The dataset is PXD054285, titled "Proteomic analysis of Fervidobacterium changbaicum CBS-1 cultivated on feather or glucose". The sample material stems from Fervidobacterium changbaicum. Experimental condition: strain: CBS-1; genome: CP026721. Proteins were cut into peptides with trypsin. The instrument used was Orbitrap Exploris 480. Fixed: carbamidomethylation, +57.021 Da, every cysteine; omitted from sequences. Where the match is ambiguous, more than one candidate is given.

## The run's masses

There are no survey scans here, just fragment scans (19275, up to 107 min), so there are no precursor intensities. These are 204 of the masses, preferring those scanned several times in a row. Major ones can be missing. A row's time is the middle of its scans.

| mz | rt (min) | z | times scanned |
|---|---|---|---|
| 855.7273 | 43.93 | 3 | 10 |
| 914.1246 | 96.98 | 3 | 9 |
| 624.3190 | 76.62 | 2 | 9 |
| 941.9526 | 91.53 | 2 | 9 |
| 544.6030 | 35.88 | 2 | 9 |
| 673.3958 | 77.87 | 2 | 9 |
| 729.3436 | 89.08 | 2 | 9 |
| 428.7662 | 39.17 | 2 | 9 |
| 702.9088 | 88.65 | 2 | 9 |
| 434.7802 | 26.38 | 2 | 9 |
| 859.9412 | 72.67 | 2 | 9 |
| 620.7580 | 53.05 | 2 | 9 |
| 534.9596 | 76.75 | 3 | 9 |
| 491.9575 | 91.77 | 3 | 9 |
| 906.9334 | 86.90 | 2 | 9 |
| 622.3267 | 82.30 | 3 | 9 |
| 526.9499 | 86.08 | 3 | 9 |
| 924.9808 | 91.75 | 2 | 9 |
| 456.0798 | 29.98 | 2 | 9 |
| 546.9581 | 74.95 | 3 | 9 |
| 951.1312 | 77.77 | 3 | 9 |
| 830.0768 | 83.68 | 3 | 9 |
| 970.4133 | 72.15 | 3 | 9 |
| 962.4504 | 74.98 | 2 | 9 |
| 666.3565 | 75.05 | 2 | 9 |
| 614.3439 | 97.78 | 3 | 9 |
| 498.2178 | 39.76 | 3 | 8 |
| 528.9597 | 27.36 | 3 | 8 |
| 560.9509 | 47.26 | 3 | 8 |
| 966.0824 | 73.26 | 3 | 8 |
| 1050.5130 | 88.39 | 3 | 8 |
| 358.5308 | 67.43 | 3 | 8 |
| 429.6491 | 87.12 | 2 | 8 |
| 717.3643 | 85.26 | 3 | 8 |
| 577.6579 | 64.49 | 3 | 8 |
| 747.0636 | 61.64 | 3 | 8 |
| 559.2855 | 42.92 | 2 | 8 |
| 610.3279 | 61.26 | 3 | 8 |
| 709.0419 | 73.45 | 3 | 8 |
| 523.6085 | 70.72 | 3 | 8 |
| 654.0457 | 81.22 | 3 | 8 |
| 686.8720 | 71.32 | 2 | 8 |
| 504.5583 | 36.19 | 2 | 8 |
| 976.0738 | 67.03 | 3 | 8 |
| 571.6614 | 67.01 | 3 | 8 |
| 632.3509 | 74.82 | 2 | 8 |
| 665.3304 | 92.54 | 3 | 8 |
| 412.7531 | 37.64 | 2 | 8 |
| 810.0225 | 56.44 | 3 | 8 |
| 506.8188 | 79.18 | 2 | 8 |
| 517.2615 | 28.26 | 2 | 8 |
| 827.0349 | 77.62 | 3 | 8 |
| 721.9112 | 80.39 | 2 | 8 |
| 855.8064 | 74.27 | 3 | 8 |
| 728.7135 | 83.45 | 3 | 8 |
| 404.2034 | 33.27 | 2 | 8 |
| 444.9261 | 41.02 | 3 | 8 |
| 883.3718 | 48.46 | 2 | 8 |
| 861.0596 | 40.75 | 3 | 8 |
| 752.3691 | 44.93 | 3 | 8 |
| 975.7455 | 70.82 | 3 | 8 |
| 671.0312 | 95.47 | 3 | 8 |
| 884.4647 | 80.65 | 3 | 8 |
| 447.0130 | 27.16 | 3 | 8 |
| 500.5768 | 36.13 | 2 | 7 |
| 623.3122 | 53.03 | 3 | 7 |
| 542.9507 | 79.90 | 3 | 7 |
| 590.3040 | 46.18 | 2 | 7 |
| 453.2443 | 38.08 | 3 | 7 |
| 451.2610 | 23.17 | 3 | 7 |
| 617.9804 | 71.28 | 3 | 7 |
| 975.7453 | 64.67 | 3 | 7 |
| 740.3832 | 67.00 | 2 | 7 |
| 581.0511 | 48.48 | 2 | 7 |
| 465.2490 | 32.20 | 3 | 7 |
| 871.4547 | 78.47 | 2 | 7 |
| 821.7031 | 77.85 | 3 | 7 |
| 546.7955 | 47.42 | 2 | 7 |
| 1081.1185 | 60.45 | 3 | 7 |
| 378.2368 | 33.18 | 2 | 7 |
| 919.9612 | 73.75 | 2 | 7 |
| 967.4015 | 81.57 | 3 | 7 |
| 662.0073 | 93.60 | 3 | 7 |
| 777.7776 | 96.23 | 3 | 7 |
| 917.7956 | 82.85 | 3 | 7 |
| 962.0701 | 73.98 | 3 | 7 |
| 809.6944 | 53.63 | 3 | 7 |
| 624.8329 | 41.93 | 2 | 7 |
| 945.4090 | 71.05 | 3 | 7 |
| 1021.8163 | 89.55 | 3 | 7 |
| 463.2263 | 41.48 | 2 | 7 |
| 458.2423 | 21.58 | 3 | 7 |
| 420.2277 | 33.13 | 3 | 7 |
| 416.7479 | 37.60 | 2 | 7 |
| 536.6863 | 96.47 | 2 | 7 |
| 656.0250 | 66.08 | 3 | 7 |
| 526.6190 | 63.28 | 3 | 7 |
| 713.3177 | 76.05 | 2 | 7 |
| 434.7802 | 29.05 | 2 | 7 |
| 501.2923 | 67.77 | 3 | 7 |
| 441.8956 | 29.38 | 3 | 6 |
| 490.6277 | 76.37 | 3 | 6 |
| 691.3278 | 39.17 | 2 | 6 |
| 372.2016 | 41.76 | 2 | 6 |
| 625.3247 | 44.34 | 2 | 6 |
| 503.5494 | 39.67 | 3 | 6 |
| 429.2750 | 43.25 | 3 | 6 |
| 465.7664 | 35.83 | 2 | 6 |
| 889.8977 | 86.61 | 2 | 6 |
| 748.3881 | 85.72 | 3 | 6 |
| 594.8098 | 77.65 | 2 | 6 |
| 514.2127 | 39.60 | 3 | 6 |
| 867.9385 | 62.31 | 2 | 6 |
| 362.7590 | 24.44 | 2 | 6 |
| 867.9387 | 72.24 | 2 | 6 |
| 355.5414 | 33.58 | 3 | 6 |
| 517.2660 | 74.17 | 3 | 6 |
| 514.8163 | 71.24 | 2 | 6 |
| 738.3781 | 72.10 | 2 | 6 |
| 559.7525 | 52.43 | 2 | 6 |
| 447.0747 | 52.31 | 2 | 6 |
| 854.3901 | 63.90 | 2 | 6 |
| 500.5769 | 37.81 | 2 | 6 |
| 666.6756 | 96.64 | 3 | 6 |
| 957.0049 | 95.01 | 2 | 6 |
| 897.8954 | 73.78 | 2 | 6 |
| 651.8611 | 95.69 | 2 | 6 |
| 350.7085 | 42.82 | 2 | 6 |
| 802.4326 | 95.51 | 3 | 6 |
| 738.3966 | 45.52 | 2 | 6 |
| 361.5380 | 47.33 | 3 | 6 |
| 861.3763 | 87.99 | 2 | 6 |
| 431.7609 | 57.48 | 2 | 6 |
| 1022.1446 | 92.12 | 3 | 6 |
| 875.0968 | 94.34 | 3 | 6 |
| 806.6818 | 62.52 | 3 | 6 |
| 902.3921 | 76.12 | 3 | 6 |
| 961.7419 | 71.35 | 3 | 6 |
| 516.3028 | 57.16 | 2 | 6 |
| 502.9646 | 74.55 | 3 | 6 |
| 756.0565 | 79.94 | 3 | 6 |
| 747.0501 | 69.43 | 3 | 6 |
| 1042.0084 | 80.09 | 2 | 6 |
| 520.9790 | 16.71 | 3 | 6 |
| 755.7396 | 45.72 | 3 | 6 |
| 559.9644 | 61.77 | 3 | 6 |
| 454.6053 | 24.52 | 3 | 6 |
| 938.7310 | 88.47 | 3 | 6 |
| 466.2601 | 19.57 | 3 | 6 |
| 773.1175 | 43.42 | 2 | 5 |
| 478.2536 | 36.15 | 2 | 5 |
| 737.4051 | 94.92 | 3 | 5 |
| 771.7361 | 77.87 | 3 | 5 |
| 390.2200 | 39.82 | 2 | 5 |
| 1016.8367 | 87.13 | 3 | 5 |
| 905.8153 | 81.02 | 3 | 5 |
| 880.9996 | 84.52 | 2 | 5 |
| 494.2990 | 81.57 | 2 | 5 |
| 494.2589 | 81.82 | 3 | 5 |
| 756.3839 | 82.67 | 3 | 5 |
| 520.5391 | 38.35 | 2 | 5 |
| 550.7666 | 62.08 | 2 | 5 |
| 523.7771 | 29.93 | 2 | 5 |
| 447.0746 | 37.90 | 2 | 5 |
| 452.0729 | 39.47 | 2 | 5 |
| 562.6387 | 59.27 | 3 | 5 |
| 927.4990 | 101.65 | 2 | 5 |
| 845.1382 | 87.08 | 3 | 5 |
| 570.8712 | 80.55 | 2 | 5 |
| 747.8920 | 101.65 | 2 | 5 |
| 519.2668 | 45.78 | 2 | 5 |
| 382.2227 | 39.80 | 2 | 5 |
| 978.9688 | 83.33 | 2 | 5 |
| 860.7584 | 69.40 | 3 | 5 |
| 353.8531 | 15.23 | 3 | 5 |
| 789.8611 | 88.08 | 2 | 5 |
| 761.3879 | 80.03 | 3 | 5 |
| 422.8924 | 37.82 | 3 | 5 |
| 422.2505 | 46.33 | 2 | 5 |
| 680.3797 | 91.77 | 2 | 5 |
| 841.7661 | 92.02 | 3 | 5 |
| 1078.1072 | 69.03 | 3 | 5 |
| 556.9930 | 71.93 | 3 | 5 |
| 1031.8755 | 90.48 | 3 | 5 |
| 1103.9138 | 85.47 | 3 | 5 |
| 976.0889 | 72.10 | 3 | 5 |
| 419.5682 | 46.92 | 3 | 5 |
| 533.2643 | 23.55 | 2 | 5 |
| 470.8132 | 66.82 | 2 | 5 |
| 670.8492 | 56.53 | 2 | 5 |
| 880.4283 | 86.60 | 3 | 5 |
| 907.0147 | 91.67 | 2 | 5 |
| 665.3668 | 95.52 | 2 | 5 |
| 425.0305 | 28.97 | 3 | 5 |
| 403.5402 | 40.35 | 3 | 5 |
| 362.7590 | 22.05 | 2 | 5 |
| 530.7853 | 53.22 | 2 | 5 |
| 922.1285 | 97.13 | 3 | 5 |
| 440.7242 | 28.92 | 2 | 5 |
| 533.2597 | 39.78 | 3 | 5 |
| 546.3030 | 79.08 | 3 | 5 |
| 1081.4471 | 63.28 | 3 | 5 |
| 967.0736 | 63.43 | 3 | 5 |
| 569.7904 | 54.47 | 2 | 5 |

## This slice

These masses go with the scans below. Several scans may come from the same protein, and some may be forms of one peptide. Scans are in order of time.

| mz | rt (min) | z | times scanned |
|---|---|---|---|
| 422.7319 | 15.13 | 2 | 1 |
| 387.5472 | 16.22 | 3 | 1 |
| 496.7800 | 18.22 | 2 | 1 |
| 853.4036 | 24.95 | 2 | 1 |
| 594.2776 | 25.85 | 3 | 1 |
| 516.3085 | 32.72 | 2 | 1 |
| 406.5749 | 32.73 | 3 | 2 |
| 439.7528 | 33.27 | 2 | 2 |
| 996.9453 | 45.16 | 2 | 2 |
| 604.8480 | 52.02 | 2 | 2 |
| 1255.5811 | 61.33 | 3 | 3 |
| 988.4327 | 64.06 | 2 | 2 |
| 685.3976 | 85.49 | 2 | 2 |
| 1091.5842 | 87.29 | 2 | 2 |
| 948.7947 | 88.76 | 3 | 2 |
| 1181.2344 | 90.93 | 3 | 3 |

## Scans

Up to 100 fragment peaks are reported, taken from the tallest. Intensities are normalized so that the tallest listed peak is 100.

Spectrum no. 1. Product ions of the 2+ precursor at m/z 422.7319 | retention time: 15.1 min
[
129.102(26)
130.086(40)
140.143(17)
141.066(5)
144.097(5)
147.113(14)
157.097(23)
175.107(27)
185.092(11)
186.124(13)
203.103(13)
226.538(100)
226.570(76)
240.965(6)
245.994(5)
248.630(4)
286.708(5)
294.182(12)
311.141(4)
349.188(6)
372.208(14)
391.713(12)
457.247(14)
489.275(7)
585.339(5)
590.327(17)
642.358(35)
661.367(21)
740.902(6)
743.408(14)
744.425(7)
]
Ions assigned: 147.113 -> y1 +K, 294.182 -> y2 +F, 457.247 -> y3 +Y, 585.339 -> y4 +K, 642.358 -> y5 +G, 743.408 -> y6 +T, 372.208 -> y6²⁺, 203.103 -> b2 +TT, 129.102 -> y1-H2O, 130.086 -> y1-NH3, 185.092 -> b2-H2O, 175.107 -> a2, 349.188 -> internal-GKY
Proposed sequence: TTGKYFK
Match confidence: very high, 99%
From: GLUG domain-containing protein (CBS1_07545, A0ABX5QT97)

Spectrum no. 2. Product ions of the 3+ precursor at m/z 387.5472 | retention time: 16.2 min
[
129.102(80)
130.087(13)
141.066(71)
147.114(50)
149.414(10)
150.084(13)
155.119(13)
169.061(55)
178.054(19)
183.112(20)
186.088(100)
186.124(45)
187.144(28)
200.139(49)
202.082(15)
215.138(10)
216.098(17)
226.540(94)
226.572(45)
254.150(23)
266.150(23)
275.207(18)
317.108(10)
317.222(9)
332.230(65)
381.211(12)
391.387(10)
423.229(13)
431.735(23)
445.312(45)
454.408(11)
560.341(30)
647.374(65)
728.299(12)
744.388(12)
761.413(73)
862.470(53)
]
Ions assigned: 147.114 -> y1 +K, 275.207 -> y2 +K, 332.230 -> y3 +G, 445.312 -> y4 +I, 560.341 -> y5 +D, 647.374 -> y6 +S, 761.413 -> y7 +N, 381.211 -> y7²⁺, 862.470 -> y8 +T, 431.735 -> y8²⁺, 186.088 -> b2 +AN, 129.102 -> y1-H2O, 130.087 -> y1-NH3, 744.388 -> y7-NH3, 169.061 -> b2-NH3, 186.124 -> internal-GK, 187.144 -> internal-LT-CO, 202.082 -> internal-NS, 215.138 -> internal-LT, 216.098 -> internal-TN, 317.108 -> internal-NSD
Proposed sequence: ANLTNSDIGKK
Match confidence: very high, 99%
From: GLUG domain-containing protein (CBS1_07545, A0ABX5QT97)

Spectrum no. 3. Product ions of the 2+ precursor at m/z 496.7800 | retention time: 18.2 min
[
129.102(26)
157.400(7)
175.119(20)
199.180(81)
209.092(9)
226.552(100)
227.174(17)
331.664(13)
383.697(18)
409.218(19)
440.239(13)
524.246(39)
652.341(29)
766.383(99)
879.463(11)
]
Ions assigned: 175.119 -> y1 +R, 409.218 -> y3 +AY, 524.246 -> y4 +D, 652.341 -> y5 +K, 766.383 -> y6 +N, 383.697 -> y6²⁺, 879.463 -> y7 +L, 440.239 -> y7²⁺, 227.174 -> b2 +LL, 199.180 -> a2
Proposed sequence: LLNKDAYR
Match confidence: very high, 99%
From: GLUG domain-containing protein (CBS1_07545, A0ABX5QT97)

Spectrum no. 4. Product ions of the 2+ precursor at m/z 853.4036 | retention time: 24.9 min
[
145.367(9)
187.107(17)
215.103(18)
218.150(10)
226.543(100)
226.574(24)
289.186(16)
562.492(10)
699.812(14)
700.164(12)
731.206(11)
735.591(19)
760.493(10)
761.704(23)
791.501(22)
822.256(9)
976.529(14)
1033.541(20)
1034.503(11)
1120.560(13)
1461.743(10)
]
Ions assigned: 218.150 -> y2 +AK, 289.186 -> y3 +A, 1120.560 -> y12, 215.103 -> b2 +DV, 187.107 -> a2
Proposed sequence: DVAGENSGSANSSLQAAK
Match confidence: high, 90%
From: GLUG domain-containing protein (CBS1_07545, A0ABX5QT97)

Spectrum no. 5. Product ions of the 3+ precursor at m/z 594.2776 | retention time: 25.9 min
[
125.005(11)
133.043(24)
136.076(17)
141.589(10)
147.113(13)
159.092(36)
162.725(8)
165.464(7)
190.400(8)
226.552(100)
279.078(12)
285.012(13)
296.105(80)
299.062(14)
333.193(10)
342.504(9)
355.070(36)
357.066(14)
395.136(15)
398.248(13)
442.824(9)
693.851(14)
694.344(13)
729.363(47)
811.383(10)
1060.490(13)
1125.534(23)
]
Ions assigned: 147.113 -> y1 +K, 333.193 -> y2 +W, 1060.490 -> y10, 693.851 -> y13²⁺ +AVR, 729.363 -> y14²⁺ +A, 395.136 -> b3 +CYA, 133.043 -> a1, 296.105 -> a2, 398.248 -> internal-AAVR, 136.076 -> imm(Y), 159.092 -> imm(W)
Proposed sequence: CYAAVRPGSSGNNNWK
Match confidence: high, 90%
From: GLUG domain-containing protein (CBS1_07545, A0ABX5QT97)

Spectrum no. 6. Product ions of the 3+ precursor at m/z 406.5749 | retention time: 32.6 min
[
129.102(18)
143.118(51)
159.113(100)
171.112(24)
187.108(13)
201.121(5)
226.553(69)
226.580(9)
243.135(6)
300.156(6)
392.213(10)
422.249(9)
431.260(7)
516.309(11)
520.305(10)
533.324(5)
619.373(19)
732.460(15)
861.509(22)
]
Ions assigned: 392.213 -> y4, 520.305 -> y5 +K, 619.373 -> y6 +V, 732.460 -> y7 +I, 861.509 -> y8 +E, 431.260 -> y8²⁺, 516.309 -> y10²⁺ +GI, 187.108 -> b2 +SV, 129.102 -> y1-H2O, 422.249 -> y8-H2O²⁺, 159.113 -> a2, 143.118 -> internal-GI-CO, 171.112 -> internal-GI, 243.135 -> internal-IE, 300.156 -> internal-GIE
Proposed sequence: SVGIEIVKGTSK
Match confidence: very high, 99%
From: GLUG domain-containing protein (CBS1_07545, A0ABX5QT97)

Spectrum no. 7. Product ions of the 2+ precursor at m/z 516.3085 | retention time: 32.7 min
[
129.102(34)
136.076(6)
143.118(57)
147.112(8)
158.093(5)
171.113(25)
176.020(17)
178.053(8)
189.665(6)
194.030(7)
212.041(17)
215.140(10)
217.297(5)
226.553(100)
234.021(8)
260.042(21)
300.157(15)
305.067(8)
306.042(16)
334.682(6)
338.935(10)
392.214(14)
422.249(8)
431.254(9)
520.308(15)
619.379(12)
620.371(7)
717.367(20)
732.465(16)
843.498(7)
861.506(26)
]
Against scan 6, the neutral mass is about 186.10 Da lighter. Shared peaks include that scan's y4, y5, y6, y7, y8 and y8²⁺.
Ions assigned: 147.112 -> y1 +K, 392.214 -> y4 +GTS, 520.308 -> y5 +K, 619.379 -> y6 +V, 732.465 -> y7 +I, 861.506 -> y8 +E, 431.254 -> y8²⁺, 171.113 -> b2 +GI, 300.157 -> b3 +E, 129.102 -> y1-H2O, 843.498 -> y8-H2O, 422.249 -> y8-H2O²⁺, 143.118 -> a2
Proposed sequence: GIEIVKGTSK
Match confidence: very high, 99%
From: GLUG domain-containing protein (CBS1_07545, A0ABX5QT97)

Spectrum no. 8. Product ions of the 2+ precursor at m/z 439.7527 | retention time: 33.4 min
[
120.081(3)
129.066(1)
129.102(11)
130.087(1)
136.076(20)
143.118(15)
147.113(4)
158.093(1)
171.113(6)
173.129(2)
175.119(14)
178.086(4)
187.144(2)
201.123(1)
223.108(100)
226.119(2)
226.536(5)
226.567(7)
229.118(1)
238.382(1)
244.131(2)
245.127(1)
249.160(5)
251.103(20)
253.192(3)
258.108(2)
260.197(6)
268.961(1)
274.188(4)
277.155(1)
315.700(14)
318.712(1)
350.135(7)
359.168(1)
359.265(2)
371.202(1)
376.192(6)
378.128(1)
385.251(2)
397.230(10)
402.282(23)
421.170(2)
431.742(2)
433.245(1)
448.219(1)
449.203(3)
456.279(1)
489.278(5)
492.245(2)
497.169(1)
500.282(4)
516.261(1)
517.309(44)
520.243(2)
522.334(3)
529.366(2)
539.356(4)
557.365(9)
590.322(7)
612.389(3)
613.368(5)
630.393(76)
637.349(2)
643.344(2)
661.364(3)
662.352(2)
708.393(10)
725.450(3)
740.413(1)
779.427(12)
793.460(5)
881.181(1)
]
Ions assigned: 147.113 -> y1 +K, 260.197 -> y2 +L, 359.265 -> y3 +V, 522.334 -> y4 +Y, 708.393 -> y6 +GE, 779.427 -> y7 +A, 171.113 -> b2 +VA, 520.243 -> b5 +GEY, 129.102 -> y1-H2O, 130.087 -> y1-NH3, 143.118 -> a2, 492.245 -> a5, 136.076 -> imm(Y)
Proposed sequence: VAGEYVLK
Match confidence: very high, 99%
From: GLUG domain-containing protein (CBS1_07545, A0ABX5QT97)

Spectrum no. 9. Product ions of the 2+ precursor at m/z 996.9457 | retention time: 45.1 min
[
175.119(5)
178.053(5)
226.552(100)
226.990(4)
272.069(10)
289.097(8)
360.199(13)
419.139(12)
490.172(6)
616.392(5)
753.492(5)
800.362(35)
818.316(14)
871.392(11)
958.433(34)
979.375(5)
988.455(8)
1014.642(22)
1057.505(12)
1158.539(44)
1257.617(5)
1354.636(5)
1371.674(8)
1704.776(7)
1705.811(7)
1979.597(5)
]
Ions assigned: 175.119 -> y1 +R, 360.199 -> y3 +NA, 800.362 -> y7, 871.392 -> y8 +A, 958.433 -> y9 +S, 1057.505 -> y10 +V, 1158.539 -> y11 +T, 1257.617 -> y12 +V, 1371.674 -> y13 +N, 1704.776 -> y16 +FAD, 289.097 -> b2 +QC, 1354.636 -> y13-NH3, 272.069 -> b2-NH3, 419.139 -> b3-NH3, 490.172 -> b4-NH3, 818.316 -> b7-NH3
Proposed sequence: QCFADNVTVSAPNNDNAR
Match confidence: very high, 99%
From: GLUG domain-containing protein (CBS1_07545, A0ABX5QT97)

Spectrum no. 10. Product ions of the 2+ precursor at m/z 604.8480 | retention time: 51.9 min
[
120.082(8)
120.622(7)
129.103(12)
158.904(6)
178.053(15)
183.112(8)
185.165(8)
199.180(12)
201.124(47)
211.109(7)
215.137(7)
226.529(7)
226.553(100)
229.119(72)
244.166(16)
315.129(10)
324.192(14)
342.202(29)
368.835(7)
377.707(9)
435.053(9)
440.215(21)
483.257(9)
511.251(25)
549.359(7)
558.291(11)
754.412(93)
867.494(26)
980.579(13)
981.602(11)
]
Ions assigned: 244.166 -> y2 +PK, 558.291 -> y5 +NEA, 754.412 -> y7 +PV, 377.707 -> y7²⁺, 867.494 -> y8 +I, 980.579 -> y9 +I, 229.119 -> b2 +EV, 342.202 -> b3 +I, 129.103 -> y1-H2O, 211.109 -> b2-H2O, 324.192 -> b3-H2O, 201.124 -> a2, 315.129 -> internal-NEA, 440.215 -> internal-PVNE, 511.251 -> internal-PVNEA
Proposed sequence: EVIIPVNEAPK
Match confidence: very high, 99%
From: GLUG domain-containing protein (CBS1_07545, A0ABX5QT97)

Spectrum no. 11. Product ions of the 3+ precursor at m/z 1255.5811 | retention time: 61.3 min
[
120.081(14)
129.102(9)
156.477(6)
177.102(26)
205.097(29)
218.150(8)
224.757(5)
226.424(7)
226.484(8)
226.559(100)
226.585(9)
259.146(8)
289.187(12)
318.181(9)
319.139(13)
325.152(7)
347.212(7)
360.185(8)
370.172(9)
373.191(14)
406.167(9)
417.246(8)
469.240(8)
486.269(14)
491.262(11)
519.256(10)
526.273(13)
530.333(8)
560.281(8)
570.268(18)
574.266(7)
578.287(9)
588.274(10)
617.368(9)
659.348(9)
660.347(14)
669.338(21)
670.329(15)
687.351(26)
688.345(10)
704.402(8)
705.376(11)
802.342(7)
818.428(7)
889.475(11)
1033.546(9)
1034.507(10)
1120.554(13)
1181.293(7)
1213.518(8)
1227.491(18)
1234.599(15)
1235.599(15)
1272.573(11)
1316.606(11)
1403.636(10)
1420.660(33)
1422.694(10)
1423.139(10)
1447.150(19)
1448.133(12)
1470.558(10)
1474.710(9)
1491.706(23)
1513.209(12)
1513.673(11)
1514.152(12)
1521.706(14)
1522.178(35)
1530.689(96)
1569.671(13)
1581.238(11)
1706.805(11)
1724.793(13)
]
Compared with scan 4, this peptide measures about 2058.93 Da heavier. Shared peaks include that scan's y2, y3 and y12.
Ions assigned: 218.150 -> y2 +AK, 289.187 -> y3 +A, 417.246 -> y4 +Q, 530.333 -> y5 +L, 617.368 -> y6 +S, 704.402 -> y7 +S, 818.428 -> y8 +N, 889.475 -> y9 +A, 1033.546 -> y11 +GS, 1120.554 -> y12 +S, 1234.599 -> y13 +N, 1420.660 -> y15 +GE, 1491.706 -> y16 +A, 1272.573 -> y25²⁺, 1530.689 -> y31²⁺, 205.097 -> b2 +GF, 318.181 -> b3 +I, 519.256 -> b6 +GGS, 129.102 -> y1-H2O, 1403.636 -> y15-NH3, 1521.706 -> y31-H2O²⁺, 588.274 -> b7-H2O, 687.351 -> b8-H2O, 1522.178 -> b32-H2O²⁺, 177.102 -> a2, 491.262 -> a6, 120.081 -> imm(F), 1235.599 -> y13 13C
Proposed sequence: GFIGGSSVPASSSSGNNYFDKDVAGENSGSANSSLQAAK
Match confidence: high, 90%
From: GLUG domain-containing protein (CBS1_07545, A0ABX5QT97)

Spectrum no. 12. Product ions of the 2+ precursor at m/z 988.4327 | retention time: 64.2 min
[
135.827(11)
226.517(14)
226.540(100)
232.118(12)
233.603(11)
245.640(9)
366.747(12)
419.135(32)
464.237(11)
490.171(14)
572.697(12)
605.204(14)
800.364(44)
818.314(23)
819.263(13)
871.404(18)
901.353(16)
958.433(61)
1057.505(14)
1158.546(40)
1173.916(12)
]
Compared with scan 9, the neutral mass is about 17.03 Da lighter. Recurring here: that scan's y7, y8, y9, y10 and y11.
Ions assigned: 800.364 -> y7, 871.404 -> y8 +A, 958.433 -> y9 +S, 1057.505 -> y10 +V, 1158.546 -> y11 +T, 419.135 -> b3 +[-17.0265]-QCF, 490.171 -> b4 +A, 605.204 -> b5 +D, 818.314 -> b7 +NV, 901.353 -> b8-H2O
Proposed sequence: [-17.0265]-QCFADNVTVSAPNNDNAR
Match confidence: high, 90%
From: GLUG domain-containing protein (CBS1_07545, A0ABX5QT97)

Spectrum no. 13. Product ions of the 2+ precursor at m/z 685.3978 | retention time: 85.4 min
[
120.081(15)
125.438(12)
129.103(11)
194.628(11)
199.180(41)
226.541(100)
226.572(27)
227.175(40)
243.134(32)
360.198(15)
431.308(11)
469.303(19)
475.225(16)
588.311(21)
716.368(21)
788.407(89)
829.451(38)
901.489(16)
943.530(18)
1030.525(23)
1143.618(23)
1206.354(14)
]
Ions assigned: 360.198 -> y3 +NAR, 788.407 -> y7, 901.489 -> y8 +L, 1030.525 -> y9 +E, 1143.618 -> y10 +I, 227.175 -> b2 +II, 469.303 -> b4 +IE, 199.180 -> a2, 243.134 -> internal-IE
Proposed sequence: IIIELPMVTNAR
Match confidence: high, 90%
From: GLUG domain-containing protein (CBS1_07545, A0ABX5QT97)
Further peaks fit a co-eluting peptide: ILTATVDNANVLLQIDNAR (3+, m/z 685.38): 475.225 -> y4, 588.311 -> y5, 716.368 -> y6, 829.451 -> y7

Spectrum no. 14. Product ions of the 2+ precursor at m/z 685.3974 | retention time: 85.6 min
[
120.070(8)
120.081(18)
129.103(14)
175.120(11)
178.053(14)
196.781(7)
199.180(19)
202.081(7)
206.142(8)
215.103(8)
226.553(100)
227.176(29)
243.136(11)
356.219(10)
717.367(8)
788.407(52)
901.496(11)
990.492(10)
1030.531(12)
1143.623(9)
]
Same precursor as scan 13 and at about the same time. Recurring here: scan 13's b2, y7, y8, y9 and y10.
Ions assigned: 175.120 -> y1 +R, 788.407 -> y7, 901.496 -> y8 +L, 1030.531 -> y9 +E, 1143.623 -> y10 +I, 227.176 -> b2 +II, 199.180 -> a2, 356.219 -> internal-IIE
Proposed sequence: IIIELPMVTNAR
Match confidence: high, 90%
From: GLUG domain-containing protein (CBS1_07545, A0ABX5QT97)

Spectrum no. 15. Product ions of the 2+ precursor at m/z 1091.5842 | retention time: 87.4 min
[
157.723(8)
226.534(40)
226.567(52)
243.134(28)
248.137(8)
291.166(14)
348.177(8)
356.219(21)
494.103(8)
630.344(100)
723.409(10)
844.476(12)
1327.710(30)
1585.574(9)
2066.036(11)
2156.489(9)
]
Ions assigned: 291.166 -> y3 +SGK, 630.344 -> y6 +PEI, 844.476 -> y8 +TI, 1327.710 -> y13, 243.134 -> b2 +LE, 356.219 -> b3 +I, 723.409 -> b7-H2O
Proposed sequence: LEILNSANPDTGITIPEISGK
Match confidence: high, 90%
From: GLUG domain-containing protein (CBS1_07545, A0ABX5QT97)

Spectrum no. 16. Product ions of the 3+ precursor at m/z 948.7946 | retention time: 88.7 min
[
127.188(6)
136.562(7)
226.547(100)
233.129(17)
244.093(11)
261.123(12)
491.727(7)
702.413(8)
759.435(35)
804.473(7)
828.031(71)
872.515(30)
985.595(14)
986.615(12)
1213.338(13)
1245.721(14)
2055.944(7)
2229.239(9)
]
Ions assigned: 702.413 -> y6, 759.435 -> y7 +G, 872.515 -> y8 +I, 985.595 -> y9 +L, 1245.721 -> y11 +PY, 244.093 -> b2 +EN
Proposed sequence: ENIGYTFAGGDGSESNPYLIGTVNQLK
Match confidence: low, 60%
Runners-up: another sequence or form [low, 40%]
From: GLUG domain-containing protein (CBS1_07545, A0ABX5QT97), if the peptide is right

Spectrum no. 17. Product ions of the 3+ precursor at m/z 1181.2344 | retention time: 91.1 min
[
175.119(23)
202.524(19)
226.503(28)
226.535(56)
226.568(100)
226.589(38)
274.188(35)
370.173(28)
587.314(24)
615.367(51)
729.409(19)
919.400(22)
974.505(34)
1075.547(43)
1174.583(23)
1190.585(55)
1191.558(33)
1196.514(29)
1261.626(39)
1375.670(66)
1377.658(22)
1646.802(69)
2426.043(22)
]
Ions assigned: 175.119 -> y1 +R, 274.188 -> y2 +V, 615.367 -> y5 +PMI, 729.409 -> y6 +N, 974.505 -> y9 +GST, 1075.547 -> y10 +T, 1190.585 -> y11 +D, 1261.626 -> y12 +A, 1375.670 -> y13 +N, 1646.802 -> y16 +GDV, 919.400 -> b10, 1196.514 -> b12 +NY, 370.173 -> b4-H2O
Proposed sequence: NSSVTATNSGNYPYVGGLIGDVNADTGSTNPMIVR
Match confidence: high, 90%
From: GLUG domain-containing protein (CBS1_07545, A0ABX5QT97)

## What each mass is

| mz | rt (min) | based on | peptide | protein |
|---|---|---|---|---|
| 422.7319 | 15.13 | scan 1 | TTGKYFK | GLUG domain-containing protein (A0ABX5QT97) |
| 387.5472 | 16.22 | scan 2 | ANLTNSDIGKK | GLUG domain-containing protein (A0ABX5QT97) |
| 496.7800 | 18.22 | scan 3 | LLNKDAYR | GLUG domain-containing protein (A0ABX5QT97) |
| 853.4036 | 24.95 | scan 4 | DVAGENSGSANSSLQAAK | GLUG domain-containing protein (A0ABX5QT97) |
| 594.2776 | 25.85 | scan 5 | CYAAVRPGSSGNNNWK | GLUG domain-containing protein (A0ABX5QT97) |
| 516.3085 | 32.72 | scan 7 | GIEIVKGTSK | GLUG domain-containing protein (A0ABX5QT97) |
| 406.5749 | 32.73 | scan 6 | SVGIEIVKGTSK | GLUG domain-containing protein (A0ABX5QT97) |
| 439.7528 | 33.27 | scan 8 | VAGEYVLK | GLUG domain-containing protein (A0ABX5QT97) |
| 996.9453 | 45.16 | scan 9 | QCFADNVTVSAPNNDNAR | GLUG domain-containing protein (A0ABX5QT97) |
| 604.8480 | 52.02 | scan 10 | EVIIPVNEAPK | GLUG domain-containing protein (A0ABX5QT97) |
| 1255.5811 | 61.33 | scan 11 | GFIGGSSVPASSSSGNNYFDKDVAGENSGSANSSLQAAK | GLUG domain-containing protein (A0ABX5QT97) |
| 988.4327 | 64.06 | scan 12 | [-17.0265]-QCFADNVTVSAPNNDNAR | GLUG domain-containing protein (A0ABX5QT97) |
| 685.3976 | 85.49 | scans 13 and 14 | IIIELPMVTNAR | GLUG domain-containing protein (A0ABX5QT97) |
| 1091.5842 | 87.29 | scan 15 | LEILNSANPDTGITIPEISGK | GLUG domain-containing protein (A0ABX5QT97) |
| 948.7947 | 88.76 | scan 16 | ENIGYTFAGGDGSESNPYLIGTVNQLK (uncertain) | GLUG domain-containing protein (A0ABX5QT97), if the peptide is right |
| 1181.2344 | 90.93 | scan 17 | NSSVTATNSGNYPYVGGLIGDVNADTGSTNPMIVR | GLUG domain-containing protein (A0ABX5QT97) |

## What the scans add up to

- Scans 1, 2, 3, 4, 5, 6, 7, 8, 9, 10, 11, 12, 13, 14, 15 and 17: 14 peptides of GLUG domain-containing protein (CBS1_07545, A0ABX5QT97). These scans cover residues 49-69, 92-102, 231-242, 285-307, 358-365, 434-448, 545-597 and 658-712 of its 747 residues. Scan 16 may belong here too.